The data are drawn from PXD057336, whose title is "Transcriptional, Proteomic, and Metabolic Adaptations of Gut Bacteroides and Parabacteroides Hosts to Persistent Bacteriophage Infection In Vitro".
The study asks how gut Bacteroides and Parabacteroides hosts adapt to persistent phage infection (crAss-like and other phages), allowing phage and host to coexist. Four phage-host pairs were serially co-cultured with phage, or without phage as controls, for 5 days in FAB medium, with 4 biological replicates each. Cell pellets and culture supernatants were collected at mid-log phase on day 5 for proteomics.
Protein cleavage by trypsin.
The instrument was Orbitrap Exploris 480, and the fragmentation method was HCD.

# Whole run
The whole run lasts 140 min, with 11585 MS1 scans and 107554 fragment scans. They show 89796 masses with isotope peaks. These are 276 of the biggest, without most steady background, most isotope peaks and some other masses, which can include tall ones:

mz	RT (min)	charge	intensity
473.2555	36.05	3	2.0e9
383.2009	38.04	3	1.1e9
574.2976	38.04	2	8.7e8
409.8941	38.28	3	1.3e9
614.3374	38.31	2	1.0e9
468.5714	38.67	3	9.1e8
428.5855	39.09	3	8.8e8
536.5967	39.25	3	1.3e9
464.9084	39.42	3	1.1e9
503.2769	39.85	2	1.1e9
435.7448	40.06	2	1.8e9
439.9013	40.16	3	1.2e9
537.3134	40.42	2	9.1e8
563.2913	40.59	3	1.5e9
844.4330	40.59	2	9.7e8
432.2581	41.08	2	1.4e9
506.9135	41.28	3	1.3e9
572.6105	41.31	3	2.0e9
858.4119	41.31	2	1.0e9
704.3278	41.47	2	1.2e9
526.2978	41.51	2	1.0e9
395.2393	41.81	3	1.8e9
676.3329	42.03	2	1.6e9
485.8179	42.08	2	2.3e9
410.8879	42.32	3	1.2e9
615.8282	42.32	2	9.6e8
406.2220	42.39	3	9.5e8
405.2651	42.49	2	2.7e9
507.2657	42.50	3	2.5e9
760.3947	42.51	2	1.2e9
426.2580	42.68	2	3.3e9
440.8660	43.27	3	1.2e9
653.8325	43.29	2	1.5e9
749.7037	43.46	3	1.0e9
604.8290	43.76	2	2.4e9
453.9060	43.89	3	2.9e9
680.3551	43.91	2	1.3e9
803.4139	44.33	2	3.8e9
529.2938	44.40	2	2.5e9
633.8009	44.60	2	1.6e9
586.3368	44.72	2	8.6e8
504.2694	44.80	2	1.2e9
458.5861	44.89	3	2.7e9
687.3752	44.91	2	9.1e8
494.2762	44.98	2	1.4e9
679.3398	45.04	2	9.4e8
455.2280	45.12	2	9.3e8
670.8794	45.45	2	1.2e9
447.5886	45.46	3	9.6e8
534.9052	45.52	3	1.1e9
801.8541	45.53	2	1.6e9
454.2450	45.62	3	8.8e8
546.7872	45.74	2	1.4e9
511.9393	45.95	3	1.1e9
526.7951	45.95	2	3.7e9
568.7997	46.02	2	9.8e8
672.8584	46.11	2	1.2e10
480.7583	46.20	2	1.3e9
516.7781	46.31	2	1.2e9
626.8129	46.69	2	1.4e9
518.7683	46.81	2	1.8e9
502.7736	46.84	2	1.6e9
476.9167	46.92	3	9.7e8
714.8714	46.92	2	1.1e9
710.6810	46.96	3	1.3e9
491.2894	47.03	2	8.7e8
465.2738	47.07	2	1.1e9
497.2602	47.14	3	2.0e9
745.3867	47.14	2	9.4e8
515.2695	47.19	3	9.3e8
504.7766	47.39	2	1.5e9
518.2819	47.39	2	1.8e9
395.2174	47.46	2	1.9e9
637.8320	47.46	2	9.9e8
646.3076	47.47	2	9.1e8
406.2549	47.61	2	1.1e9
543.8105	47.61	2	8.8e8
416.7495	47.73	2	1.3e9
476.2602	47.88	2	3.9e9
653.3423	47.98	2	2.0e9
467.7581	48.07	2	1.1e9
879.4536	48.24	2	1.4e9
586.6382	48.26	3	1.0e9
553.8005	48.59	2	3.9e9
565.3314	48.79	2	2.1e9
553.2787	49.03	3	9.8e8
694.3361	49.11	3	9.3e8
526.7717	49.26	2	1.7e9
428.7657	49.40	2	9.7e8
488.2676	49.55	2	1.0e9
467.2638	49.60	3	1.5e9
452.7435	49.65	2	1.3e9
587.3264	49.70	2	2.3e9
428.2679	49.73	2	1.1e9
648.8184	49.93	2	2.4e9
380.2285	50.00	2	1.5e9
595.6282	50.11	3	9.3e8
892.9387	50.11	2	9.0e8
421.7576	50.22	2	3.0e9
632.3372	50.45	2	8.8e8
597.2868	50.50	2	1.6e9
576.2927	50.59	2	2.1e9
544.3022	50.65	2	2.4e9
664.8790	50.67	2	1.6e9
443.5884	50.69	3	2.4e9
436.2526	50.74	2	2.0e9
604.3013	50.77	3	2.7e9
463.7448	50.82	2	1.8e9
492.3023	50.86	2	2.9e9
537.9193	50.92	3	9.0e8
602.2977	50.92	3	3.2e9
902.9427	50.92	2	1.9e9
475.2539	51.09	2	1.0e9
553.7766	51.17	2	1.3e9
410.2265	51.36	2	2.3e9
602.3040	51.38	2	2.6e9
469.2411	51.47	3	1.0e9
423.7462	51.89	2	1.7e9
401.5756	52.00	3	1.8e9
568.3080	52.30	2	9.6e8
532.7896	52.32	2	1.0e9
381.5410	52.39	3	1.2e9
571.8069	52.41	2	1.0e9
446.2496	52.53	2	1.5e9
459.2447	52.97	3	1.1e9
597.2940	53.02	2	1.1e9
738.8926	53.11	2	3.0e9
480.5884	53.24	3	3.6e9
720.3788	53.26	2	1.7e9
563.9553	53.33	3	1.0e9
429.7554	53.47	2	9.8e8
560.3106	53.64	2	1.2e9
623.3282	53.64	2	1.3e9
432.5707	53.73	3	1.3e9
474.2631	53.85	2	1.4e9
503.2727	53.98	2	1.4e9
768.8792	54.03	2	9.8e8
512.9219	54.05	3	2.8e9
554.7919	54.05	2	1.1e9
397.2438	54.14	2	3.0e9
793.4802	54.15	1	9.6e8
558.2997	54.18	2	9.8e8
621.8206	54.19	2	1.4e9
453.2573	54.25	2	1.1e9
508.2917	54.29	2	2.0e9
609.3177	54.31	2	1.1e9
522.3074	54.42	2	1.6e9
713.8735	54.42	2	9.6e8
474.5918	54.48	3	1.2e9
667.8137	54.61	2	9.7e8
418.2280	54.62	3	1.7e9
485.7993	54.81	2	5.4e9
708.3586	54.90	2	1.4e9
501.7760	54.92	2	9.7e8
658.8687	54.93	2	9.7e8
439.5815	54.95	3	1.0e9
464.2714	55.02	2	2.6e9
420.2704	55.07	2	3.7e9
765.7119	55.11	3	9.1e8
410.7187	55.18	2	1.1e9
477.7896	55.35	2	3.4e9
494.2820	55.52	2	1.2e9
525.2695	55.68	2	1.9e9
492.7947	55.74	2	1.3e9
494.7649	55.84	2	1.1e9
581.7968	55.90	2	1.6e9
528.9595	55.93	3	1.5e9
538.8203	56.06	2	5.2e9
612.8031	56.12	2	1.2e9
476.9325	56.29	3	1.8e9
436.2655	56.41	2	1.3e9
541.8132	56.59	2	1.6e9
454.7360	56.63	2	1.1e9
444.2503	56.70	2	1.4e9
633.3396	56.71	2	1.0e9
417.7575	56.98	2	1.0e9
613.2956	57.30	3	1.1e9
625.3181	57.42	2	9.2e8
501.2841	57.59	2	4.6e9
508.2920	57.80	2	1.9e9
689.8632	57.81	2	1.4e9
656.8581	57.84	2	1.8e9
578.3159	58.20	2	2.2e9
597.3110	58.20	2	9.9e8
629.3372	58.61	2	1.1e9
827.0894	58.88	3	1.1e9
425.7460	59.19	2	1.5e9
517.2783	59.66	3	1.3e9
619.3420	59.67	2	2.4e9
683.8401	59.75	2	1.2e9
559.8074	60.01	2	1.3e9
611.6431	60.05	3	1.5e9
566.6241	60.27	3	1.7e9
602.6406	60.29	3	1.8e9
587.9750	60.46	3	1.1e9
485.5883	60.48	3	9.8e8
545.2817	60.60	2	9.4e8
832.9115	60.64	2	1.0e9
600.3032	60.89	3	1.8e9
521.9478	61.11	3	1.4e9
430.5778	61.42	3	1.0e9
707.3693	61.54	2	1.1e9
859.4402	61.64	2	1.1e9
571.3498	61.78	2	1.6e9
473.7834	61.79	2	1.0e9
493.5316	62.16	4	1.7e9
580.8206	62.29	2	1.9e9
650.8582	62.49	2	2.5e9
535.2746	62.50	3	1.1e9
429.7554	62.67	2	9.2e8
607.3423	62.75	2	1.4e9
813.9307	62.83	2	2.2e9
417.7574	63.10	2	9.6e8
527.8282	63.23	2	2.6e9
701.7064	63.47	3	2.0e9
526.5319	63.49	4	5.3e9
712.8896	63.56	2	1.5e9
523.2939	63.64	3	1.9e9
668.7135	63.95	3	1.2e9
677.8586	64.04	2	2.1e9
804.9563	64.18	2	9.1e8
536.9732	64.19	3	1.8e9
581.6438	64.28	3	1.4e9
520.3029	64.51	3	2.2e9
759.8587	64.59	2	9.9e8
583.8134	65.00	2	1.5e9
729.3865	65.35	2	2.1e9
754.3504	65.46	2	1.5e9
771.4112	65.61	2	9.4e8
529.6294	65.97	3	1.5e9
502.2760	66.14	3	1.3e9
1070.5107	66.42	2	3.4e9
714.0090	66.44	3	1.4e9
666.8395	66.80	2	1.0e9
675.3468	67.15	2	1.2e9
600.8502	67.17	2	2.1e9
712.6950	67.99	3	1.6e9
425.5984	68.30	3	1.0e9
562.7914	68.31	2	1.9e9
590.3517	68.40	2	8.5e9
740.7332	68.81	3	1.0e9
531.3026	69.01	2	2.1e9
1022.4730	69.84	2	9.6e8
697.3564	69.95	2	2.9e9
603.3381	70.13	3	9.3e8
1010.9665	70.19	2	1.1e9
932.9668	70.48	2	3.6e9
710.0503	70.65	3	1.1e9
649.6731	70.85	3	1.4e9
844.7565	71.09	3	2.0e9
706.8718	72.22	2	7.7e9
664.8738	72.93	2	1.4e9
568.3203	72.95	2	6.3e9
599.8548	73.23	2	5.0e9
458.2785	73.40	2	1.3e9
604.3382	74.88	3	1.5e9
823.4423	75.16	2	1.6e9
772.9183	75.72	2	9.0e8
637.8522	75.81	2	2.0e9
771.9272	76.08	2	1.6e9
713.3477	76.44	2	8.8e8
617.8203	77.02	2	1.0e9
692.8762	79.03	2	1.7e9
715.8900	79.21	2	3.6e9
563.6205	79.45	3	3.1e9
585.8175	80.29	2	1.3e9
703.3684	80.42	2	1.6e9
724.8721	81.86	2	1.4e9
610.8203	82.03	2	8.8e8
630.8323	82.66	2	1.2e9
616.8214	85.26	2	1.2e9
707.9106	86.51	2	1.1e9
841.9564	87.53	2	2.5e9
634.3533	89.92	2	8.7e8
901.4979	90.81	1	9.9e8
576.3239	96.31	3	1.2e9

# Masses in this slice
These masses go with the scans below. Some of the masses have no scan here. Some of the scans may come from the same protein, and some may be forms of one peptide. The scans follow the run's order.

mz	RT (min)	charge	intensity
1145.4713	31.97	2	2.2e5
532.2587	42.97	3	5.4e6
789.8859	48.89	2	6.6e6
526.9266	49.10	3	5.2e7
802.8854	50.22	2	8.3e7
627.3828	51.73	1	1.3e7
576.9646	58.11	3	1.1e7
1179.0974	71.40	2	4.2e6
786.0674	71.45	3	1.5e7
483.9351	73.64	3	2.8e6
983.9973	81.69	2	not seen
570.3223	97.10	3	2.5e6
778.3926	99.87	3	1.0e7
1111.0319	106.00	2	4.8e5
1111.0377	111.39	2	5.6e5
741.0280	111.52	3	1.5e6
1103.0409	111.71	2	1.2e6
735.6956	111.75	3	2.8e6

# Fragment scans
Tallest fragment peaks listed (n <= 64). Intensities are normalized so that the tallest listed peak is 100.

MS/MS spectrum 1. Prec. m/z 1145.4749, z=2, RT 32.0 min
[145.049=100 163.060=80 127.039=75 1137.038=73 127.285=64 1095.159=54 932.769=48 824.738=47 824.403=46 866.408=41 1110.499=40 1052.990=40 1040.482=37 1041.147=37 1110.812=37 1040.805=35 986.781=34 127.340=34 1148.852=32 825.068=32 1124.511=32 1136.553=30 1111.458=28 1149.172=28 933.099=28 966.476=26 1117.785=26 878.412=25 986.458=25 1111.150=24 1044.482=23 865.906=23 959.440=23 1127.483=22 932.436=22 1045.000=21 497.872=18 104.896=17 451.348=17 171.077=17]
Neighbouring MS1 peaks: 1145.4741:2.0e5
Peak assignments: [(878.412, "y7")]
Top candidate: FYPNDDNM(+15.99)STNPFANNEQR
P(correct): 0.60

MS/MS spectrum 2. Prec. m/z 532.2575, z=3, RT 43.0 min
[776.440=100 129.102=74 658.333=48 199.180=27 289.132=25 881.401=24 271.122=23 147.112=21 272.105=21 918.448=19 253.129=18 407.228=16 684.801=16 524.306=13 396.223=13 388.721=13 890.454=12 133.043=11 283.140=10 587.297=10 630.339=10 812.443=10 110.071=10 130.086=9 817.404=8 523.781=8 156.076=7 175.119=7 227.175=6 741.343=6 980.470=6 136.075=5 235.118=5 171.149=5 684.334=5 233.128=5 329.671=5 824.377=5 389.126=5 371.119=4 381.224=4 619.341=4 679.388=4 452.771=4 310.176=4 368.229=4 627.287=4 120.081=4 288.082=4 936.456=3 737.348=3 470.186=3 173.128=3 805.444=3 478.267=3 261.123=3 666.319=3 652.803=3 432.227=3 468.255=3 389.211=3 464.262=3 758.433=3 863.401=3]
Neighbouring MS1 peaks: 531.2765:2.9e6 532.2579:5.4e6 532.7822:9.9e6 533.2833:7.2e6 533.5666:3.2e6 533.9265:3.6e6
Peak assignments: [(147.112, "y1 +K"), (737.348, "y6"), (824.377, "y7 +S"), (881.401, "y8 +G"), (980.470, "y9 +V"), (627.287, "y12++ +GDT"), (684.801, "y13++ +N(+0.98)"), (741.343, "y14++ +L"), (227.175, "b2 +LL"), (129.102, "y1-H2O"), (130.086, "y1-NH3"), (817.404, "y8-CH4SO"), (652.803, "y13-CH4SO++"), (199.180, "a2")]
Top candidate: LLN(+0.98)GDTVGSAEDM(+15.99)KK
P(correct): 0.98

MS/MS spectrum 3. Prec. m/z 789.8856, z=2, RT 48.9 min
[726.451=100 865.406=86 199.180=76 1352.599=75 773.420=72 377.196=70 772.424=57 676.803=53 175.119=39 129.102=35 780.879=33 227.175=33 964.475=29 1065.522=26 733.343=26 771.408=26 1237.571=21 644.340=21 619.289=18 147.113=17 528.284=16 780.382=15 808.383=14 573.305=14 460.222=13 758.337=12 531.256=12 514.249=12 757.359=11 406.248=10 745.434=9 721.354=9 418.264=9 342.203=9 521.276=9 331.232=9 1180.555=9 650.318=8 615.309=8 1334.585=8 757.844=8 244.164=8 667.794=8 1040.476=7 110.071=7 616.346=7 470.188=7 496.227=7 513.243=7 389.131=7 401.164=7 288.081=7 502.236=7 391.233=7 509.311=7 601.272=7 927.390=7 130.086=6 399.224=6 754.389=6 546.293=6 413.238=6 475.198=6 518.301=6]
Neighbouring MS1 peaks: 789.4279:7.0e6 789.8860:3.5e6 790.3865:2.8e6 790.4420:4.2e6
Relative to scan 2, the neutral mass is about 15.99 Da lighter. The peaks in common include that scan's b2 and y1. Moved by the same mass, divided by the ion's charge: scan 2's y6 to 721.354, y7 to 808.383, y8 to 865.406, y9 to 964.475, y12++ to 619.289.
Peak assignments: [(147.113, "y1 +K"), (406.248, "y3 +MK"), (521.276, "y4 +D"), (650.318, "y5 +E"), (721.354, "y6 +A"), (808.383, "y7 +S"), (865.406, "y8 +G"), (964.475, "y9 +V"), (1065.522, "y10 +T"), (1180.555, "y11 +D"), (1237.571, "y12 +G"), (619.289, "y12++"), (1352.599, "y13 +N(+0.98)"), (676.803, "y13++"), (733.343, "y14++ +L"), (227.175, "b2 +LL"), (342.203, "b3 +N(+0.98)"), (399.224, "b4 +G"), (514.249, "b5 +D"), (129.102, "y1-H2O"), (130.086, "y1-NH3"), (1334.585, "y13-H2O"), (667.794, "y13-H2O++"), (199.180, "a2"), (780.879, "p-H2O++"), (288.081, "N(+0.98)GD internal"), (389.131, "N(+0.98)GDT internal"), (401.164, "LN(+0.98)GD internal")]
Top candidate: LLN(+0.98)GDTVGSAEDMKK
P(correct): 0.99

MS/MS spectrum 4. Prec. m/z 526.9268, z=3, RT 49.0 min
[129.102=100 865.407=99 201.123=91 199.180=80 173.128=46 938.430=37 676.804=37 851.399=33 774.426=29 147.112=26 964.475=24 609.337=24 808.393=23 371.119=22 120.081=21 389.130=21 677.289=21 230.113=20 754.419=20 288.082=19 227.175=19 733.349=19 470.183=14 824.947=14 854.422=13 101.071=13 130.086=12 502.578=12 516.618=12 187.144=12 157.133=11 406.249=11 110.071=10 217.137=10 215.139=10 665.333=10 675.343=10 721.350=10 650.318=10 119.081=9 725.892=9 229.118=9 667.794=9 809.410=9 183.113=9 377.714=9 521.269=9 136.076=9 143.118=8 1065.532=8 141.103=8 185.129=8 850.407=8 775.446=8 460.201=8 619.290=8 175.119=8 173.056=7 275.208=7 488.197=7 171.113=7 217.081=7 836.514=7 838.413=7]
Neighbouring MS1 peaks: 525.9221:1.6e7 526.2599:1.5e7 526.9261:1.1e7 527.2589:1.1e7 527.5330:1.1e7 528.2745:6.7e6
The same neutral mass as scan 3, at another charge and at about the same time. The peaks in common include that scan's y6, y7, y8, y9, y10, y12++, y13++ and y14++.
Peak assignments: [(147.112, "y1 +K"), (275.208, "y2 +K"), (406.249, "y3 +M"), (521.269, "y4 +D"), (650.318, "y5 +E"), (721.350, "y6 +A"), (808.393, "y7 +S"), (865.407, "y8 +G"), (964.475, "y9 +V"), (1065.532, "y10 +T"), (619.290, "y12++ +GD"), (676.804, "y13++ +N(+0.98)"), (733.349, "y14++ +L"), (227.175, "b2 +LL"), (129.102, "y1-H2O"), (130.086, "y1-NH3"), (667.794, "y13-H2O++"), (199.180, "a2"), (288.082, "N(+0.98)GD internal"), (389.130, "N(+0.98)GDT internal")]
Top candidate: LLN(+0.98)GDTVGSAEDMKK
P(correct): 0.99

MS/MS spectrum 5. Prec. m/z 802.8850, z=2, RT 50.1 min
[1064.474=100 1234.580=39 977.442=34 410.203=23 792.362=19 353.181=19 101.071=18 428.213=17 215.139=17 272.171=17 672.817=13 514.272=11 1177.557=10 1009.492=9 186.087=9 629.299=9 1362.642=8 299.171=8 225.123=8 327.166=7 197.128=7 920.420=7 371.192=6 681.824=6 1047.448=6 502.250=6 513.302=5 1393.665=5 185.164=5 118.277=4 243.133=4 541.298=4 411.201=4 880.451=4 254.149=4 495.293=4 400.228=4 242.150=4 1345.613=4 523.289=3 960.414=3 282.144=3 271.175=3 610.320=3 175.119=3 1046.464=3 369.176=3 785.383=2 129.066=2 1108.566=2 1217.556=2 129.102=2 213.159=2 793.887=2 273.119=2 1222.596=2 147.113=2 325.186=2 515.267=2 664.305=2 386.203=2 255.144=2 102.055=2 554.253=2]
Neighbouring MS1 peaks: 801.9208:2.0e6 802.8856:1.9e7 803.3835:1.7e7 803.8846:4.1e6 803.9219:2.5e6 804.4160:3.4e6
Peak assignments: [(175.119, "y1 +R"), (272.171, "y2 +P"), (400.228, "y3 +Q"), (514.272, "y4 +N"), (629.299, "y5 +D"), (792.362, "y6 +Y"), (920.420, "y7 +Q"), (977.442, "y8 +G"), (1064.474, "y9 +S"), (1177.557, "y10 +I"), (1234.580, "y11 +G"), (1362.642, "y12 +Q"), (681.824, "y12++"), (243.133, "b2 +EI"), (371.192, "b3 +Q"), (428.213, "b4 +G"), (541.298, "b5 +I"), (255.144, "y2-NH3"), (960.414, "y8-NH3"), (1046.464, "y9-H2O"), (1047.448, "y9-NH3"), (1217.556, "y11-NH3"), (1345.613, "y12-NH3"), (672.817, "y12-H2O++"), (225.123, "b2-H2O"), (353.181, "b3-H2O"), (410.203, "b4-H2O"), (523.289, "b5-H2O"), (610.320, "b6-H2O"), (102.055, "a1"), (215.139, "a2"), (513.302, "a5"), (793.887, "p-H2O++"), (186.087, "QG internal"), (242.150, "IQ internal"), (273.119, "SGQ internal"), (299.171, "IQG internal"), (386.203, "QGIS internal"), (101.071, "Imm-Q")]
Top candidate: EIQGISGQYDNQPR
P(correct): 0.99
Likely co-fragmented peptide: IVGNNVEYQQTAAAK, 2+, precursor 803.41. Ions: y1 147.113, b2 213.159, y8 880.451, y9 1009.492, y10 1108.566, y11 1222.596, y13 1393.665

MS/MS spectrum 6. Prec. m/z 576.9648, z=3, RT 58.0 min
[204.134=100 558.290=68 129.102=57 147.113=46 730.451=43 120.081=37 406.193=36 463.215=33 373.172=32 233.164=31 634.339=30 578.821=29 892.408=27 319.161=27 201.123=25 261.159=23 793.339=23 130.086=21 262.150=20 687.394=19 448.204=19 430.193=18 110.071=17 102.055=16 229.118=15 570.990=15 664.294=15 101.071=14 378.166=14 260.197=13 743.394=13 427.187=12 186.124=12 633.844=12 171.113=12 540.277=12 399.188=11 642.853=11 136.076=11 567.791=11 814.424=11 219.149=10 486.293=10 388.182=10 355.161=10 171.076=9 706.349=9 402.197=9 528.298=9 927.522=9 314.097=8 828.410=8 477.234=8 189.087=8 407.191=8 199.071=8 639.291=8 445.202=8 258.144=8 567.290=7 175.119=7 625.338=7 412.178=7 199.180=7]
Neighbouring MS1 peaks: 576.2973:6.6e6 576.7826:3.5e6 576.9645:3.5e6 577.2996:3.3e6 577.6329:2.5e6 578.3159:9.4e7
Peak assignments: [(147.113, "y1 +K"), (260.197, "y2 +I"), (730.451, "y6"), (528.298, "y9++ +STH"), (578.821, "y10++ +T"), (642.853, "y11++ +Q"), (129.102, "y1-H2O"), (130.086, "y1-NH3"), (633.844, "y11-H2O++"), (634.339, "y11-NH3++"), (199.071, "b2-H2O"), (314.097, "b3-H2O"), (427.187, "b4-H2O"), (102.055, "a1"), (189.087, "a2"), (101.071, "Imm-Q"), (110.071, "Imm-H"), (136.076, "Imm-Y")]
Top candidate: ESDLQTSTHPPYLIK
P(correct): 0.90

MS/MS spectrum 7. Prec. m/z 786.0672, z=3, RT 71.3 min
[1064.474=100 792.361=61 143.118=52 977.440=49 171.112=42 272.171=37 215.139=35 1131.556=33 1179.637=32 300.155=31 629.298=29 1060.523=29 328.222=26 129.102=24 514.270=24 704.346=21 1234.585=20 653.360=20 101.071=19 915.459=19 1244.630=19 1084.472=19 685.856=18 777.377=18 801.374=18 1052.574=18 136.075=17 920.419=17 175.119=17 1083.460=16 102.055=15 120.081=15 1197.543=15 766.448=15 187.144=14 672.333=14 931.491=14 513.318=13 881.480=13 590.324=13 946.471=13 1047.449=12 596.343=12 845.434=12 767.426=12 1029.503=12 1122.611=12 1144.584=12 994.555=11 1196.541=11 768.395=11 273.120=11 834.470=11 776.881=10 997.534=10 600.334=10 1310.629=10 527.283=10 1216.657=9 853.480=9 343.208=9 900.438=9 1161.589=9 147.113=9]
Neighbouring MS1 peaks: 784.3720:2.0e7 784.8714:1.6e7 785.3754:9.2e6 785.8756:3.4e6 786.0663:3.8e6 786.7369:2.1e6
Relative to scan 5, this peptide measures about 751.42 Da heavier. Recurring here: that scan's y2, y4, y5, y6, y7, y8, y9 and y11. Moved by the same mass: scan 5's b2 to 994.555 (b9 here), b3 to 1122.611 (b10 here), b4 to 1179.637 (b11 here).
Peak assignments: [(175.119, "y1 +R"), (272.171, "y2 +P"), (514.270, "y4 +NQ"), (629.298, "y5 +D"), (792.361, "y6 +Y"), (920.419, "y7 +Q"), (977.440, "y8 +G"), (1064.474, "y9 +S"), (1234.585, "y11 +GI"), (915.459, "y16++"), (171.112, "b2 +GL"), (300.155, "b3 +E"), (527.283, "b5 +LN"), (881.480, "b8 +PKE"), (994.555, "b9 +I"), (1122.611, "b10 +Q"), (1179.637, "b11 +G"), (590.324, "b11++"), (1047.449, "y9-NH3"), (143.118, "a2"), (853.480, "a8"), (273.120, "SGQ internal"), (596.343, "PKEIQ internal"), (653.360, "PKEIQG internal"), (101.071, "Imm-Q"), (102.055, "Imm-E"), (136.075, "Imm-Y")]
Top candidate: GLELNPKEIQGISGQYDNQPR
P(correct): 0.99
Likely co-fragmented peptide: TIIIANTSNMPVAAR, 2+, precursor 786.43. Ions: b2 215.139, b3 328.222, y8 845.434, y9 946.471, y10 1060.523, y11 1131.556

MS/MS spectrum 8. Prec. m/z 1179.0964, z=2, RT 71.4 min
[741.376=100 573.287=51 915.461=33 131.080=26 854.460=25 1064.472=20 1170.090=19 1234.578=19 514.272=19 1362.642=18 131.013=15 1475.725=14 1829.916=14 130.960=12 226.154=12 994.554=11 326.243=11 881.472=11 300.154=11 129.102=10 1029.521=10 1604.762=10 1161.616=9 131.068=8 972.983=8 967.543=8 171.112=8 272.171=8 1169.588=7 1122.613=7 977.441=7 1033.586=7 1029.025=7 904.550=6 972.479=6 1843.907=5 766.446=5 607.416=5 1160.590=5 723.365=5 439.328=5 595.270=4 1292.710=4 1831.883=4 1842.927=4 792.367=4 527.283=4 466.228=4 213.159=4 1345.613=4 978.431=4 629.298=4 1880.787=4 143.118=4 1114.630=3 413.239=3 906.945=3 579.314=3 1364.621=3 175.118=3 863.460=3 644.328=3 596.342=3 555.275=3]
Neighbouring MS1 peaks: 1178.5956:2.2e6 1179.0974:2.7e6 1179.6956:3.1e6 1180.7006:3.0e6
Peak assignments: [(175.118, "y1 +R"), (272.171, "y2 +P"), (514.272, "y4 +NQ"), (629.298, "y5 +D"), (792.367, "y6 +Y"), (977.441, "y8 +GQ"), (1064.472, "y9 +S"), (1234.578, "y11 +GI"), (1362.642, "y12 +Q"), (1475.725, "y13 +I"), (1604.762, "y14 +E"), (1829.916, "y16 +PK"), (915.461, "y16++"), (972.479, "y17++ +N"), (1029.025, "y18++ +L"), (171.112, "b2 +GL"), (300.154, "b3 +E"), (413.239, "b4 +L"), (527.283, "b5 +N"), (881.472, "b8 +PKE"), (994.554, "b9 +I"), (1122.613, "b10 +Q"), (1292.710, "b12 +GI"), (1842.927, "b17"), (1345.613, "y12-NH3"), (906.945, "y16-NH3++"), (863.460, "b8-H2O"), (1161.616, "b11-H2O"), (143.118, "a2"), (1169.588, "p-H2O++"), (1170.090, "p-NH3++"), (226.154, "PK internal"), (596.342, "PKEIQ internal"), (972.983, "y17++ isotope"), (1029.521, "y18++ isotope")]
Top candidate: GLELNPKEIQGISGQYDNQPR as its M+1 isotope
P(correct): 0.99

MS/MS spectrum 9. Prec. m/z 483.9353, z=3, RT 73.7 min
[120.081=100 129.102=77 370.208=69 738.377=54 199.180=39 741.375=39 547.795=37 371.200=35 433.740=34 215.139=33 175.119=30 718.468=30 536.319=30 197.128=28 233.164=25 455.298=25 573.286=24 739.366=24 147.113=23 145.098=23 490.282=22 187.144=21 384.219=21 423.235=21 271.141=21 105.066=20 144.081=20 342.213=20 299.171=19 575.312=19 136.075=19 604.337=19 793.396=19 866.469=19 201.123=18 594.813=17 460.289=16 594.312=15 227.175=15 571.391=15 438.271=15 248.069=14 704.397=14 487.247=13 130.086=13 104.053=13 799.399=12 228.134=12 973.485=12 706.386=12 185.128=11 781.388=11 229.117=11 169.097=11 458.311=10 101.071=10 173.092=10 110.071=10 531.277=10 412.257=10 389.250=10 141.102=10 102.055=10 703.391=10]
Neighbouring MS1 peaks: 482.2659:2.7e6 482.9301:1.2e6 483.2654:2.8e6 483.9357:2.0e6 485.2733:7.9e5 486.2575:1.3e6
Peak assignments: [(175.119, "y1 +R"), (389.250, "y3 +LT"), (460.289, "y4 +A"), (575.312, "y5 +D"), (738.377, "y6 +Y"), (866.469, "y7 +K"), (433.740, "y7++"), (490.282, "y8++ +I"), (547.795, "y9++ +D"), (604.337, "y10++ +I"), (531.277, "b9++"), (973.485, "b8-NH3"), (487.247, "b8-NH3++"), (102.055, "a1"), (215.139, "a2"), (136.075, "Imm-Y")]
Top candidate: ELIDIKYDALTR
P(correct): 0.99

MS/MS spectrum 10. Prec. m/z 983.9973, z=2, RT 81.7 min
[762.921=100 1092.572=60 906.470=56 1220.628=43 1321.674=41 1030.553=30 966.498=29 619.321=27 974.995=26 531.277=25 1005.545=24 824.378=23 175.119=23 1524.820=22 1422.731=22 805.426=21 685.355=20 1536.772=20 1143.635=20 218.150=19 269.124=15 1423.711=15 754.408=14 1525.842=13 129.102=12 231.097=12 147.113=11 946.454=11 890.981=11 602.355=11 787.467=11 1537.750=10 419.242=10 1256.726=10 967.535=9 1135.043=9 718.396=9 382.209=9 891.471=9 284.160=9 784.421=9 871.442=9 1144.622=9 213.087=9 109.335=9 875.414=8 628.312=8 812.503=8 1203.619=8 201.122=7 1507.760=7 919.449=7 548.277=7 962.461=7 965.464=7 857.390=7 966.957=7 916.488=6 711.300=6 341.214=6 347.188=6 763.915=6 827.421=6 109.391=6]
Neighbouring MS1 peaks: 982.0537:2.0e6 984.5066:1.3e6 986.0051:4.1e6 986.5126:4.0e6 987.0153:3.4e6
Peak assignments: [(175.119, "y1 +R"), (419.242, "y3 +ML"), (548.277, "y4 +E"), (619.321, "y5 +A"), (718.396, "y6 +V"), (805.426, "y7 +S"), (906.470, "y8 +T"), (1005.545, "y9 +V"), (1092.572, "y10 +S"), (1220.628, "y11 +Q"), (1321.674, "y12 +T"), (1422.731, "y13 +T"), (1536.772, "y14 +N"), (201.122, "b2 +IS"), (875.414, "b8"), (962.461, "b9 +S"), (1203.619, "y11-NH3"), (284.160, "b3-H2O"), (857.390, "b8-H2O"), (974.995, "p-H2O++"), (213.087, "TE-H2O internal"), (231.097, "TE internal")]
Top candidate: ISTENTTQSVTSVAEMLR
P(correct): 0.90

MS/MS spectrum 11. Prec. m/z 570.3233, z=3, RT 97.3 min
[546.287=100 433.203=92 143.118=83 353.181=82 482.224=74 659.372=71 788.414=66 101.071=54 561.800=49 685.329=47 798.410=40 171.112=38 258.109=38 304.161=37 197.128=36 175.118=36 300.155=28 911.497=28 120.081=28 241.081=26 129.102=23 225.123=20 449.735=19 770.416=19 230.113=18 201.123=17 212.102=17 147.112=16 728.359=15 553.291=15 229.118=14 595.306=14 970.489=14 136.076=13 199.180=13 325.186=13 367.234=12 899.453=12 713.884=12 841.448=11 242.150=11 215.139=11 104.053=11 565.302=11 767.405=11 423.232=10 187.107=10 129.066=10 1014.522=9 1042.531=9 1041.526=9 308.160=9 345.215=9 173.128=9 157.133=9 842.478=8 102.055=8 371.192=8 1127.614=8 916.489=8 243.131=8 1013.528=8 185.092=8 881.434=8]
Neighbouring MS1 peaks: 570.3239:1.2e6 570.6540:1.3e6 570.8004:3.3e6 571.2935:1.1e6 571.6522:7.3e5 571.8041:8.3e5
Peak assignments: no ion series assigned
Top candidate: unassigned

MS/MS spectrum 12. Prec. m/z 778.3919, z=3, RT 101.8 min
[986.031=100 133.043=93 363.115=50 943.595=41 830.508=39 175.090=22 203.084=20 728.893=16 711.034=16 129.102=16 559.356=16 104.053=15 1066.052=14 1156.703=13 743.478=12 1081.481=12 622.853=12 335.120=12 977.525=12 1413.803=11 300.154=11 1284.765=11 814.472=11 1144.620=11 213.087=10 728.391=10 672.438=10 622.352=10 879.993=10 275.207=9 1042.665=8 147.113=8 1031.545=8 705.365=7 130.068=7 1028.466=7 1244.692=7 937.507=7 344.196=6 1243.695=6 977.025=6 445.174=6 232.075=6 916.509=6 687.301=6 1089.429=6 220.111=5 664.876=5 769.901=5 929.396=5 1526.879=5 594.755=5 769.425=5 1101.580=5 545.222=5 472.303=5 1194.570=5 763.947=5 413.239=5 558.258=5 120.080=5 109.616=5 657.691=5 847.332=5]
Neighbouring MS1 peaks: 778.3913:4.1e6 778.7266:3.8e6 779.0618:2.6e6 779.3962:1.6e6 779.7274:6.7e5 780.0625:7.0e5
Peak assignments: [(147.113, "y1 +K"), (275.207, "y2 +K"), (559.356, "y5 +GQV"), (672.438, "y6 +L"), (743.478, "y7 +A"), (830.508, "y8 +S"), (943.595, "y9 +L"), (472.303, "y9++"), (1042.665, "y10 +V"), (1156.703, "y11 +N"), (1284.765, "y12 +Q"), (1413.803, "y13 +E"), (1526.879, "y14 +L"), (763.947, "y14++"), (814.472, "y15++ +T"), (879.993, "y16++ +M"), (937.507, "y17++ +D"), (986.031, "y18++ +P"), (657.691, "y18+++"), (1066.052, "y19++ +C(+57.02)"), (711.034, "y19+++"), (203.084, "b2 +MA"), (363.115, "b3 +C(+57.02)"), (129.102, "y1-H2O"), (977.025, "y18-H2O++"), (977.525, "y18-NH3++"), (175.090, "a2"), (335.120, "a3"), (213.087, "PD internal"), (232.075, "AC(+57.02) internal"), (445.174, "PDMT internal"), (558.258, "PDMTL internal"), (687.301, "PDMTLE internal"), (104.053, "Imm-M"), (133.043, "Imm-C(cam)")]
Top candidate: MAC(+57.02)PDMTLEQNVLSALGQVKK
P(correct): 0.99

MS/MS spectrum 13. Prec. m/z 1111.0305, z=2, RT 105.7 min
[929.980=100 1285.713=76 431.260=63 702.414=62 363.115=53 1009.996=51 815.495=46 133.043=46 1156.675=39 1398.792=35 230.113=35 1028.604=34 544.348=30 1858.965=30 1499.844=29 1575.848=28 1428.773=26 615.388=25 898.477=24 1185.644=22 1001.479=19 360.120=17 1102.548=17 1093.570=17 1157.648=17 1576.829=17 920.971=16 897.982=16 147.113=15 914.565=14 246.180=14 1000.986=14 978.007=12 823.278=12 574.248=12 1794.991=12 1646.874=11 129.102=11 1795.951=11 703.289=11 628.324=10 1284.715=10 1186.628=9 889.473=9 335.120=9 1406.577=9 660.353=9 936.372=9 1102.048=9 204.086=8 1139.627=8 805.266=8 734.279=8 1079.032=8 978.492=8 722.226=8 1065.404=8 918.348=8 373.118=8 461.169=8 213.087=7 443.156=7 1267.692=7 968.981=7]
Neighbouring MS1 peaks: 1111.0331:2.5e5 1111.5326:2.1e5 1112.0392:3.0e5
Against scan 12, the neutral mass is about 112.11 Da lighter. Recurring here: that scan's b3 and y1. Moved by the same mass, divided by the ion's charge: scan 12's y18++ to 929.980 (y17++ here), y19++ to 1009.996 (y18++ here).
Peak assignments: [(147.113, "y1 +K"), (246.180, "y2 +V"), (431.260, "y4 +GQ"), (544.348, "y5 +L"), (615.388, "y6 +A"), (702.414, "y7 +S"), (815.495, "y8 +L"), (914.565, "y9 +V"), (1028.604, "y10 +N"), (1156.675, "y11 +Q"), (1285.713, "y12 +E"), (1398.792, "y13 +L"), (1499.844, "y14 +T"), (1646.874, "y15 +M(+15.99)"), (1858.965, "y17 +PD"), (929.980, "y17++"), (1009.996, "y18++ +C(+57.02)"), (363.115, "b3 +MAC(+57.02)"), (722.226, "b6 +PDM(+15.99)"), (823.278, "b7 +T"), (936.372, "b8 +L"), (1065.404, "b9 +E"), (1406.577, "b12 +QNV"), (129.102, "y1-H2O"), (1139.627, "y11-NH3"), (1267.692, "y12-H2O"), (897.982, "y17-CH4SO++"), (920.971, "y17-H2O++"), (1000.986, "y18-H2O++"), (1001.479, "y18-NH3++"), (805.266, "b7-H2O"), (918.348, "b8-H2O"), (335.120, "a3"), (1079.032, "p-CH4SO++"), (1102.048, "p-H2O++"), (213.087, "PD internal"), (360.120, "PDM(+15.99) internal"), (373.118, "C(+57.02)PD internal"), (461.169, "PDM(+15.99)T internal"), (133.043, "Imm-C(cam)"), (898.477, "y17-CH4SO++ isotope"), (1102.548, "p-H2O++ isotope")]
Top candidate: MAC(+57.02)PDM(+15.99)TLEQNVLSALGQVK
P(correct): 0.99

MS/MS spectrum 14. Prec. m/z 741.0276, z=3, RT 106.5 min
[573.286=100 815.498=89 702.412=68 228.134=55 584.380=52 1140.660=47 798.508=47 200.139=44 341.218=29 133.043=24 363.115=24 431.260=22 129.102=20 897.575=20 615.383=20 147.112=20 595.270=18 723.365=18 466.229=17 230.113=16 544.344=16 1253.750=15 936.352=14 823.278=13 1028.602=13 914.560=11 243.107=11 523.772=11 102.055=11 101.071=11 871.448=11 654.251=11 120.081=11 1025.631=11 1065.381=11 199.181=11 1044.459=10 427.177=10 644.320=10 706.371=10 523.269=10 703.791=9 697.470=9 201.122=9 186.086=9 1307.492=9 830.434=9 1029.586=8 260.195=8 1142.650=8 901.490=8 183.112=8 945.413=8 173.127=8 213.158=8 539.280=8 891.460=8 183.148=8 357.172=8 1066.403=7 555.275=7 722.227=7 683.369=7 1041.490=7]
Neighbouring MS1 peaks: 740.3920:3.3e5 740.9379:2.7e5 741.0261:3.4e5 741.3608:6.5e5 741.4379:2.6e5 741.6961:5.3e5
Same neutral mass as scan 13, in a different charge state. Shared peaks include that scan's y1, y4, y5, y6, y7, y8, y9 and y10.
Peak assignments: [(147.112, "y1 +K"), (431.260, "y4 +GQV"), (544.344, "y5 +L"), (615.383, "y6 +A"), (702.412, "y7 +S"), (815.498, "y8 +L"), (914.560, "y9 +V"), (1028.602, "y10 +N"), (363.115, "b3 +MAC(+57.02)"), (722.227, "b6 +PDM(+15.99)"), (823.278, "b7 +T"), (936.352, "b8 +L"), (1307.492, "b11 +EQN"), (129.102, "y1-H2O"), (101.071, "Imm-Q"), (102.055, "Imm-E"), (133.043, "Imm-C(cam)")]
Top candidate: MAC(+57.02)PDM(+15.99)TLEQNVLSALGQVK
P(correct): 0.98
Likely co-fragmented peptide: NLIDQVTIPAGVLK, 2+, precursor 740.94. Ions: b2 228.134, y2 260.195, b3 341.218, b6 683.369, y8 798.508, y9 897.575, y10 1025.631, y11 1140.660, y12 1253.750

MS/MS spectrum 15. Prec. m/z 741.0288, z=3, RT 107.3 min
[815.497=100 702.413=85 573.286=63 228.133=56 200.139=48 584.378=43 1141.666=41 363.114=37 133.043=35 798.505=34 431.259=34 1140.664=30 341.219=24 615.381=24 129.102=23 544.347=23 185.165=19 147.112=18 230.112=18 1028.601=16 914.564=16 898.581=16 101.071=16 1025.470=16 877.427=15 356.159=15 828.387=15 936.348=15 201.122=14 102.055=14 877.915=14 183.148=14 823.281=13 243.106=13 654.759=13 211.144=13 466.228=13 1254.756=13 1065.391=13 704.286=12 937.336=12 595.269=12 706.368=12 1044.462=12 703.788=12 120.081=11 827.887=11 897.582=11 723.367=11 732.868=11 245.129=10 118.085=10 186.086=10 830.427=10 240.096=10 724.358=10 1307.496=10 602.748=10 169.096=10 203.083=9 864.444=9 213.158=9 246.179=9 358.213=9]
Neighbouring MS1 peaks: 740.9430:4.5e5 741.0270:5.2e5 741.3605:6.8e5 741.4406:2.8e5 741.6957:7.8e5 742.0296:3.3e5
Same precursor as scan 14. The peaks in common include that scan's y1, y4, y5, y6, y7, y8, y9 and y10.
Peak assignments: [(147.112, "y1 +K"), (246.179, "y2 +V"), (431.259, "y4 +GQ"), (544.347, "y5 +L"), (615.381, "y6 +A"), (702.413, "y7 +S"), (815.497, "y8 +L"), (914.564, "y9 +V"), (1028.601, "y10 +N"), (203.083, "b2 +MA"), (363.114, "b3 +C(+57.02)"), (823.281, "b7"), (936.348, "b8 +L"), (1065.391, "b9 +E"), (1307.496, "b11 +QN"), (129.102, "y1-H2O"), (101.071, "Imm-Q"), (102.055, "Imm-E"), (133.043, "Imm-C(cam)")]
Top candidate: MAC(+57.02)PDM(+15.99)TLEQNVLSALGQVK
P(correct): 0.99
Likely co-fragmented peptide: NLIDQVTIPAGVLK, 2+, precursor 740.94. Ions: b2 228.133, b3 341.219, y6 584.378, y8 798.505, y11 1140.664

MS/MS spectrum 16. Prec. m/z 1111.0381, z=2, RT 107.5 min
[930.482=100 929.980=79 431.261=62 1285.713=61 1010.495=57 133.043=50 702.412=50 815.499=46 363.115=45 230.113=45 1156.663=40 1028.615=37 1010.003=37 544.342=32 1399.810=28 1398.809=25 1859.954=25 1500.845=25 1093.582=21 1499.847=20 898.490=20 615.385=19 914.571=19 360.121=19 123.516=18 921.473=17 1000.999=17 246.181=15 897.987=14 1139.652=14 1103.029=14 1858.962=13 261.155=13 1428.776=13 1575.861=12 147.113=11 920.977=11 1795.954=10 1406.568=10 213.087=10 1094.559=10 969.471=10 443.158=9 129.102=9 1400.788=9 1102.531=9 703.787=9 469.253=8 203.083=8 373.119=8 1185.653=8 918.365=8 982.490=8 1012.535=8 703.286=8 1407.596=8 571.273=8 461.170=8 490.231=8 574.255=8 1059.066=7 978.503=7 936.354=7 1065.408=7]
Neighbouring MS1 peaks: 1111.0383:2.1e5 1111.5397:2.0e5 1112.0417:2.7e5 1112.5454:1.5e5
Same neutral mass as scan 14, at another charge. Recurring here: scan 14's y1, y4, y5, y6, y7, y8, y9 and y10.
Peak assignments: [(147.113, "y1 +K"), (246.181, "y2 +V"), (431.261, "y4 +GQ"), (544.342, "y5 +L"), (615.385, "y6 +A"), (702.412, "y7 +S"), (815.499, "y8 +L"), (914.571, "y9 +V"), (1028.615, "y10 +N"), (1156.663, "y11 +Q"), (1285.713, "y12 +E"), (1398.809, "y13 +L"), (1499.847, "y14 +T"), (1858.962, "y17 +PDM(+15.99)"), (929.980, "y17++"), (1010.003, "y18++ +C(+57.02)"), (203.083, "b2 +MA"), (363.115, "b3 +C(+57.02)"), (936.354, "b8"), (1065.408, "b9 +E"), (1406.568, "b12 +QNV"), (129.102, "y1-H2O"), (1139.652, "y11-NH3"), (897.987, "y17-CH4SO++"), (920.977, "y17-H2O++"), (921.473, "y17-NH3++"), (1000.999, "y18-H2O++"), (918.365, "b8-H2O"), (1102.531, "p-NH3++"), (213.087, "PD internal"), (360.121, "PDM(+15.99) internal"), (373.119, "C(+57.02)PD internal"), (461.170, "PDM(+15.99)T internal"), (574.255, "PDM(+15.99)TL internal"), (133.043, "Imm-C(cam)"), (898.490, "y17-CH4SO++ isotope"), (930.482, "y17++ isotope"), (1103.029, "p-NH3++ isotope"), (1399.810, "y13 isotope"), (1500.845, "y14 isotope"), (1859.954, "y17 isotope")]
Top candidate: MAC(+57.02)PDM(+15.99)TLEQNVLSALGQVK
P(correct): 0.99

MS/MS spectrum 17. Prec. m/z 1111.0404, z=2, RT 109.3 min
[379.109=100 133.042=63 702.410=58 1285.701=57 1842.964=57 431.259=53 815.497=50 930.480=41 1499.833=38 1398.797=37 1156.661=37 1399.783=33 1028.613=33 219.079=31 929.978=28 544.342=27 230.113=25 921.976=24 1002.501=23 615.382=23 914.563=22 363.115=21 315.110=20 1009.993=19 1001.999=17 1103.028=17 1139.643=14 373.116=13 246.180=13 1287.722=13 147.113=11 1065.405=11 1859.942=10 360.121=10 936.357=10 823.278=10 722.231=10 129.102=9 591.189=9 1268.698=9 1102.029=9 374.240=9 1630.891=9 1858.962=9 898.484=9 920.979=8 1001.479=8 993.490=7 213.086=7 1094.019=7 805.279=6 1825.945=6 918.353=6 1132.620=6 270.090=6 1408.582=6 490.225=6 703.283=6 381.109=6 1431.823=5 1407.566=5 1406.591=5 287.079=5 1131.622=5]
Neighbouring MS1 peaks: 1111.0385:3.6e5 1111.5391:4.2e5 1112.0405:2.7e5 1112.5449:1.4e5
The same neutral mass as scan 15, at another charge, but 2 min later. A modification may sit on another residue here, which would move the fragments between the two sites. The peaks in common include scan 15's y2, y4, y5, y6, y7, y8, y9 and y10.
Peak assignments: [(147.113, "y1 +K"), (246.180, "y2 +V"), (374.240, "y3 +Q"), (431.259, "y4 +G"), (544.342, "y5 +L"), (615.382, "y6 +A"), (702.410, "y7 +S"), (815.497, "y8 +L"), (914.563, "y9 +V"), (1028.613, "y10 +N"), (1156.661, "y11 +Q"), (1285.701, "y12 +E"), (1398.797, "y13 +L"), (1499.833, "y14 +T"), (1630.891, "y15 +M"), (1842.964, "y17 +PD"), (921.976, "y17++"), (1001.999, "y18++ +C(+57.02)"), (219.079, "b2 +M(+15.99)A"), (379.109, "b3 +C(+57.02)"), (591.189, "b5 +PD"), (722.231, "b6 +M"), (823.278, "b7 +T"), (936.357, "b8 +L"), (1065.405, "b9 +E"), (1406.591, "b12 +QNV"), (129.102, "y1-H2O"), (1139.643, "y11-NH3"), (1268.698, "y12-NH3"), (1825.945, "y17-NH3"), (993.490, "y18-NH3++"), (315.110, "b3-CH4SO"), (805.279, "b7-H2O"), (918.353, "b8-H2O"), (1102.029, "p-H2O++"), (213.086, "PD internal"), (373.116, "C(+57.02)PD internal"), (133.042, "Imm-C(cam)"), (1002.501, "y18++ isotope")]
Top candidate: M(+15.99)AC(+57.02)PDMTLEQNVLSALGQVK
P(correct): 0.99

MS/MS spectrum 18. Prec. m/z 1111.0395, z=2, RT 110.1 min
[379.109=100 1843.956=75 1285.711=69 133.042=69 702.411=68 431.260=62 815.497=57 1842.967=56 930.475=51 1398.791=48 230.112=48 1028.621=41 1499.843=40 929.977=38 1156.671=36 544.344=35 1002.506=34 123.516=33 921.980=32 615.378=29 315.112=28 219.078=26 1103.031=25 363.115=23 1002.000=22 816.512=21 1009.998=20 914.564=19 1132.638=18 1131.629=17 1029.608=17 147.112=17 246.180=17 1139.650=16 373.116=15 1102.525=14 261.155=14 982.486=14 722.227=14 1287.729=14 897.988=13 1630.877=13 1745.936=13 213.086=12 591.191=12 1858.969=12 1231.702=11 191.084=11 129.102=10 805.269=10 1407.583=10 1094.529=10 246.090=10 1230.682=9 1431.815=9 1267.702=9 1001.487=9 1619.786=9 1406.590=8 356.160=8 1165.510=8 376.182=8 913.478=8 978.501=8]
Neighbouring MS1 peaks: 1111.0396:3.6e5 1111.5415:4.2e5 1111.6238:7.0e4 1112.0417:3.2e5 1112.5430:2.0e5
The same neutral mass as scan 15, at another charge, but 3 min later. A modification may sit on another residue here, which would move the fragments between the two sites. Recurring here: that scan's y2, y4, y5, y6, y7, y8, y9 and y10.
Peak assignments: [(147.112, "y1 +K"), (246.180, "y2 +V"), (431.260, "y4 +GQ"), (544.344, "y5 +L"), (615.378, "y6 +A"), (702.411, "y7 +S"), (815.497, "y8 +L"), (914.564, "y9 +V"), (1028.621, "y10 +N"), (1156.671, "y11 +Q"), (1285.711, "y12 +E"), (1398.791, "y13 +L"), (1499.843, "y14 +T"), (1630.877, "y15 +M"), (1842.967, "y17 +PD"), (921.980, "y17++"), (1002.000, "y18++ +C(+57.02)"), (219.078, "b2 +M(+15.99)A"), (379.109, "b3 +C(+57.02)"), (591.191, "b5 +PD"), (722.227, "b6 +M"), (1406.590, "b12"), (129.102, "y1-H2O"), (1139.650, "y11-NH3"), (1267.702, "y12-H2O"), (913.478, "y17-NH3++"), (315.112, "b3-CH4SO"), (805.269, "b7-H2O"), (191.084, "a2"), (1102.525, "p-NH3++"), (213.086, "PD internal"), (373.116, "C(+57.02)PD internal"), (133.042, "Imm-C(cam)"), (1002.506, "y18++ isotope"), (1103.031, "p-NH3++ isotope"), (1407.583, "b12 isotope"), (1843.956, "y17 isotope")]
Top candidate: M(+15.99)AC(+57.02)PDMTLEQNVLSALGQVK
P(correct): 0.99

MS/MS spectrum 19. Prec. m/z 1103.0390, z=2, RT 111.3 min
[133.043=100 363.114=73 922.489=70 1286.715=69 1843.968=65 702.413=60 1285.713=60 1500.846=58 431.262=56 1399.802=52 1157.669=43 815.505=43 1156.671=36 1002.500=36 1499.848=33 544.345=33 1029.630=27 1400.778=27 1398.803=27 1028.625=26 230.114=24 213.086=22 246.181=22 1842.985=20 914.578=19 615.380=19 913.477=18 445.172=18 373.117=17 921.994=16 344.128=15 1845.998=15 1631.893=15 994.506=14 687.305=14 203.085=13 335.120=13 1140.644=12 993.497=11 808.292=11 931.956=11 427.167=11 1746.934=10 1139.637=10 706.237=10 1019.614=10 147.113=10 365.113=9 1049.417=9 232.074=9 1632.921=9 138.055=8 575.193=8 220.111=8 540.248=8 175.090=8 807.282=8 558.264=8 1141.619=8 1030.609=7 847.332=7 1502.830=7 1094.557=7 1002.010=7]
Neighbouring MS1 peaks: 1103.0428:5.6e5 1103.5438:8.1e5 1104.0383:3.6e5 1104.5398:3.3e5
Against scan 13, the neutral mass is about 15.98 Da lighter. The peaks in common include that scan's y7, y8, y9, y10, y11, y12, y13 and y14. Shifted by that mass, divided by the ion's charge: that scan's b6 to 706.237, b7 to 807.282, b9 to 1049.417, y17 to 1842.985, y17++ to 921.994.
Peak assignments: [(147.113, "y1 +K"), (246.181, "y2 +V"), (431.262, "y4 +GQ"), (544.345, "y5 +L"), (615.380, "y6 +A"), (702.413, "y7 +S"), (815.505, "y8 +L"), (914.578, "y9 +V"), (1028.625, "y10 +N"), (1156.671, "y11 +Q"), (1285.713, "y12 +E"), (1398.803, "y13 +L"), (1499.848, "y14 +T"), (1842.985, "y17 +PDM"), (921.994, "y17++"), (1002.010, "y18++ +C(+57.02)"), (203.085, "b2 +MA"), (363.114, "b3 +C(+57.02)"), (575.193, "b5 +PD"), (706.237, "b6 +M"), (807.282, "b7 +T"), (1049.417, "b9 +LE"), (1139.637, "y11-NH3"), (913.477, "y17-NH3++"), (993.497, "y18-NH3++"), (175.090, "a2"), (335.120, "a3"), (213.086, "PD internal"), (232.074, "AC(+57.02) internal"), (344.128, "PDM internal"), (373.117, "C(+57.02)PD internal"), (445.172, "PDMT internal"), (558.264, "PDMTL internal"), (687.305, "PDMTLE internal"), (133.043, "Imm-C(cam)"), (1029.630, "y10 isotope"), (1140.644, "y11-NH3 isotope"), (1157.669, "y11 isotope"), (1286.715, "y12 isotope"), (1500.846, "y14 isotope")]
Top candidate: MAC(+57.02)PDMTLEQNVLSALGQVK
P(correct): 0.99

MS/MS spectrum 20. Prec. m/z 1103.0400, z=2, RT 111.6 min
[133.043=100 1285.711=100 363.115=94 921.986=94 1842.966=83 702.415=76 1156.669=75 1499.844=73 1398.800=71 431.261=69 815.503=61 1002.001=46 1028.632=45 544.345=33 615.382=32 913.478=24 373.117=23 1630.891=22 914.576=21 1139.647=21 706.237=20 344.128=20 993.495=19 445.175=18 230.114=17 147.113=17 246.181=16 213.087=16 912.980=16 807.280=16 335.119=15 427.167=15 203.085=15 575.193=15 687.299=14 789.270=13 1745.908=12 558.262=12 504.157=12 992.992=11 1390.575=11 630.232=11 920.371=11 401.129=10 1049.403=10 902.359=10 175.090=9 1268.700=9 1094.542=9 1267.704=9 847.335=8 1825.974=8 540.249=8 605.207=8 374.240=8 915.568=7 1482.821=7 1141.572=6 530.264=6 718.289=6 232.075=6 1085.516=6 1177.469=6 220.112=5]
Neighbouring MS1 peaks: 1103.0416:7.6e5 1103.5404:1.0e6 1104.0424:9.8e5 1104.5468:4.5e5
Same precursor as scan 19 and at about the same time. Recurring here: scan 19's y9, y11, y12, y13, y14, y17, y17++ and y18++.
Peak assignments: [(147.113, "y1 +K"), (246.181, "y2 +V"), (374.240, "y3 +Q"), (431.261, "y4 +G"), (544.345, "y5 +L"), (615.382, "y6 +A"), (702.415, "y7 +S"), (815.503, "y8 +L"), (914.576, "y9 +V"), (1156.669, "y11 +QN"), (1285.711, "y12 +E"), (1398.800, "y13 +L"), (1499.844, "y14 +T"), (1630.891, "y15 +M"), (1745.908, "y16 +D"), (1842.966, "y17 +P"), (921.986, "y17++"), (1002.001, "y18++ +C(+57.02)"), (203.085, "b2 +MA"), (363.115, "b3 +C(+57.02)"), (575.193, "b5 +PD"), (706.237, "b6 +M"), (807.280, "b7 +T"), (920.371, "b8 +L"), (1049.403, "b9 +E"), (1177.469, "b10 +Q"), (1390.575, "b12 +NV"), (1139.647, "y11-NH3"), (1267.704, "y12-H2O"), (1482.821, "y14-NH3"), (912.980, "y17-H2O++"), (913.478, "y17-NH3++"), (992.992, "y18-H2O++"), (993.495, "y18-NH3++"), (789.270, "b7-H2O"), (902.359, "b8-H2O"), (175.090, "a2"), (335.119, "a3"), (213.087, "PD internal"), (232.075, "AC(+57.02) internal"), (344.128, "PDM internal"), (373.117, "C(+57.02)PD internal"), (445.175, "PDMT internal"), (504.157, "C(+57.02)PDM internal"), (558.262, "PDMTL internal"), (687.299, "PDMTLE internal"), (133.043, "Imm-C(cam)"), (1268.700, "y12-H2O isotope")]
Top candidate: MAC(+57.02)PDMTLEQNVLSALGQVK
P(correct): 0.99

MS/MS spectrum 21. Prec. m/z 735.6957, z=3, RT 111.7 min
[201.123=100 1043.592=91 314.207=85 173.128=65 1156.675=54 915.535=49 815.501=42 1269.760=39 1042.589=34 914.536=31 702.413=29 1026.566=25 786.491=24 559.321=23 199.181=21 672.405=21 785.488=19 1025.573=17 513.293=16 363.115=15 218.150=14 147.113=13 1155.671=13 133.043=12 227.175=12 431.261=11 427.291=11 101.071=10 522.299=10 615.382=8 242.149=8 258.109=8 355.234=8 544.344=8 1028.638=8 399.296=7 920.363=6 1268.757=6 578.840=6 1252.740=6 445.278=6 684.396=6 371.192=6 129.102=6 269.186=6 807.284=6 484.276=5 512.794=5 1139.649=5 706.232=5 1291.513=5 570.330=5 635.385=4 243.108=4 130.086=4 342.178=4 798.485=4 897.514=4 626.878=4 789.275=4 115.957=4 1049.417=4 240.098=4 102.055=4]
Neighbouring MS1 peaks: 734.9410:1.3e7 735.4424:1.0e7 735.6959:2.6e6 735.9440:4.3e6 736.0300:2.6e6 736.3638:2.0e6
Same neutral mass as scan 20, in a different charge state and at about the same time. Shared peaks include scan 20's b9, y1, y4, y5, y6, y7, y8 and y11.
Peak assignments: [(147.113, "y1 +K"), (431.261, "y4 +GQV"), (544.344, "y5 +L"), (615.382, "y6 +A"), (702.413, "y7 +S"), (815.501, "y8 +L"), (1156.675, "y11 +QNV"), (578.840, "y11++"), (363.115, "b3 +MAC(+57.02)"), (706.232, "b6 +PDM"), (807.284, "b7 +T"), (920.363, "b8 +L"), (1049.417, "b9 +E"), (1291.513, "b11 +QN"), (129.102, "y1-H2O"), (130.086, "y1-NH3"), (684.396, "y7-H2O"), (1139.649, "y11-NH3"), (570.330, "y11-NH3++"), (789.275, "b7-H2O"), (242.149, "ALG internal"), (342.178, "QNV internal"), (371.192, "LEQ internal"), (101.071, "Imm-Q"), (102.055, "Imm-E"), (133.043, "Imm-C(cam)")]
Top candidate: MAC(+57.02)PDMTLEQNVLSALGQVK
P(correct): 0.99
Likely co-fragmented peptide: TVLIQELINNIAK, 2+, precursor 734.94. Ions: b2 201.123, y2 218.150, b3 314.207, b4 427.291, y4 445.278, y5 559.321, y6 672.405, y7 785.488, y8 914.536, y9 1042.589, y10 1155.671, y11 1268.757

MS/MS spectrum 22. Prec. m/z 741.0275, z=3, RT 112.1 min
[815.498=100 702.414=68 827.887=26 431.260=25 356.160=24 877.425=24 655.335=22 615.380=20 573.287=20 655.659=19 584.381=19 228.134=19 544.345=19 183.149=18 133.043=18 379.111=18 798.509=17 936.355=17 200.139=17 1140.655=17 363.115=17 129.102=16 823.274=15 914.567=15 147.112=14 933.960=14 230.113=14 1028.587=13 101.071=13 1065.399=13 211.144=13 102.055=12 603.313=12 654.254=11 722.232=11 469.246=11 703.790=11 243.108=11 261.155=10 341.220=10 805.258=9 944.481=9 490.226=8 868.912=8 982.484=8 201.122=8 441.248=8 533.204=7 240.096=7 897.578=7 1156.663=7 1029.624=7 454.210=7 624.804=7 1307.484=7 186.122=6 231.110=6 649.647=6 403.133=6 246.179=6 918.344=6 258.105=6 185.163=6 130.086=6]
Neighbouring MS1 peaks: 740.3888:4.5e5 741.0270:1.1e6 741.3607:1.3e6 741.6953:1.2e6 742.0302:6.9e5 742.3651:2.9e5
Same precursor as scan 14, but 6 min later. A modification may sit on another residue here, which would move the fragments between the two sites. Recurring here: that scan's b8, y1, y4, y5, y6, y7, y8 and y9.
Peak assignments: [(147.112, "y1 +K"), (246.179, "y2 +V"), (431.260, "y4 +GQ"), (544.345, "y5 +L"), (615.380, "y6 +A"), (702.414, "y7 +S"), (815.498, "y8 +L"), (914.567, "y9 +V"), (1156.663, "y11 +QN"), (379.111, "b3 +M(+15.99)AC(+57.02)"), (722.232, "b6 +PDM"), (823.274, "b7 +T"), (936.355, "b8 +L"), (1065.399, "b9 +E"), (129.102, "y1-H2O"), (130.086, "y1-NH3"), (805.258, "b7-H2O"), (918.344, "b8-H2O"), (101.071, "Imm-Q"), (102.055, "Imm-E"), (133.043, "Imm-C(cam)")]
Top candidate: M(+15.99)AC(+57.02)PDMTLEQNVLSALGQVK
P(correct): 0.55
Other candidates: MAC(+57.02)PDM(+15.99)TLEQNVLSALGQVK (prob. 0.40)
Likely co-fragmented peptide: NLIDQVTIPAGVLK, 2+, precursor 740.94. Ions: b2 228.134, b3 341.220, y8 798.509, y9 897.578, y11 1140.655

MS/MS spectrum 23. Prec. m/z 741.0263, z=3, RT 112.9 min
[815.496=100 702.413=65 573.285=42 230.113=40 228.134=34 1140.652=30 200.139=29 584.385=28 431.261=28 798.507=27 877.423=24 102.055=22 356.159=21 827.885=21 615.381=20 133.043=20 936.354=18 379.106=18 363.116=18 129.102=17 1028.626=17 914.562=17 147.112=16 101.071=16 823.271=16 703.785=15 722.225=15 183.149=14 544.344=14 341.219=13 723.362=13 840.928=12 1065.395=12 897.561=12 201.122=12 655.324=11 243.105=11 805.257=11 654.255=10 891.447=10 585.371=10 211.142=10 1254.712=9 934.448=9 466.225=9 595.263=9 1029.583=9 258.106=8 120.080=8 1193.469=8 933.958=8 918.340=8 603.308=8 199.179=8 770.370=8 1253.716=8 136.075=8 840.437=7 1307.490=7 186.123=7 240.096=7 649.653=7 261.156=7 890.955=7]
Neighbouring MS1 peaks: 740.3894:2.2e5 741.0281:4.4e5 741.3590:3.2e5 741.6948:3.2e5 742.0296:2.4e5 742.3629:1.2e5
Peak assignments: [(147.112, "y1 +K"), (431.261, "y4 +GQV"), (544.344, "y5 +L"), (615.381, "y6 +A"), (702.413, "y7 +S"), (815.496, "y8 +L"), (914.562, "y9 +V"), (1028.626, "y10 +N"), (379.106, "b3 +M(+15.99)AC(+57.02)"), (722.225, "b6 +PDM"), (823.271, "b7 +T"), (936.354, "b8 +L"), (1065.395, "b9 +E"), (1193.469, "b10 +Q"), (1307.490, "b11 +N"), (129.102, "y1-H2O"), (805.257, "b7-H2O"), (918.340, "b8-H2O"), (101.071, "Imm-Q"), (102.055, "Imm-E"), (133.043, "Imm-C(cam)")]
Top candidate: M(+15.99)AC(+57.02)PDMTLEQNVLSALGQVK
P(correct): 0.50
Other candidates: MAC(+57.02)PDM(+15.99)TLEQNVLSALGQVK (prob. 0.50)

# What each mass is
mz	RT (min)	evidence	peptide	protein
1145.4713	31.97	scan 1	FYPNDDNM(+15.99)STNPFANNEQR (uncertain)	Vitamin B12 transporter BtuB (A0A6N2SXK9), if the peptide is right
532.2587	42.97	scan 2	LLN(+0.98)GDTVGSAEDM(+15.99)KK	Tetratricopeptide repeat protein (A0A415MWJ1)
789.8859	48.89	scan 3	LLN(+0.98)GDTVGSAEDMKK	Tetratricopeptide repeat protein (A0A415MWJ1)
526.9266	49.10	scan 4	LLN(+0.98)GDTVGSAEDMKK	Tetratricopeptide repeat protein (A0A415MWJ1)
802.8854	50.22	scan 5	EIQGISGQYDNQPR	Tetratricopeptide repeat protein (A0A415MWJ1)
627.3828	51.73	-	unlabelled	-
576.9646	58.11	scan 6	ESDLQTSTHPPYLIK	Cell division protein FtsL (A0A6N2X2S7)
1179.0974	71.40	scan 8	GLELNPKEIQGISGQYDNQPR as its M+1 isotope	Tetratricopeptide repeat protein (A0A415MWJ1)
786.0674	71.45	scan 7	GLELNPKEIQGISGQYDNQPR	Tetratricopeptide repeat protein (A0A415MWJ1)
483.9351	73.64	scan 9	ELIDIKYDALTR	Cell division protein FtsL (A0A6N2X2S7)
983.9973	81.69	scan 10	ISTENTTQSVTSVAEMLR	Vitamin B12 transporter BtuB (A0A6N2SXK9)
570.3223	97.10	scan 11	unlabelled	-
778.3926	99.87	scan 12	MAC(+57.02)PDMTLEQNVLSALGQVKK	META domain-containing protein (A0AAQ0LR04)
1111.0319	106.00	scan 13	MAC(+57.02)PDM(+15.99)TLEQNVLSALGQVK	META domain-containing protein (A0AAQ0LR04)
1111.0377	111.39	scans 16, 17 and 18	M(+15.99)AC(+57.02)PDMTLEQNVLSALGQVK	META domain-containing protein (A0AAQ0LR04)
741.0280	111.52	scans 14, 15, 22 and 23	MAC(+57.02)PDM(+15.99)TLEQNVLSALGQVK	META domain-containing protein (A0AAQ0LR04)
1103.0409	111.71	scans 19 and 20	MAC(+57.02)PDMTLEQNVLSALGQVK	META domain-containing protein (A0AAQ0LR04)
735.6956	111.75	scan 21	MAC(+57.02)PDMTLEQNVLSALGQVK	META domain-containing protein (A0AAQ0LR04)

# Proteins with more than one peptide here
- Scans 2, 3, 4, 5, 7 and 8: 3 peptides of Tetratricopeptide repeat protein (DWZ95_21905, A0A415MWJ1, Bacteroides intestinalis). These scans cover residues 275-310 of its 317 residues.
- Scans 6 and 9: 2 peptides of Cell division protein FtsL (BILFYP9_04146, A0A6N2X2S7, Bacteroides intestinalis). These scans cover residues 73-84 and 105-119 of its 119 residues.
- Scans 12, 13, 14, 15, 16, 17, 18, 19, 20, 21, 22 and 23: 2 peptides of META domain-containing protein (DWX27_03305, A0AAQ0LR04, Bacteroides intestinalis). These scans cover residues 98-118 of its 263 residues.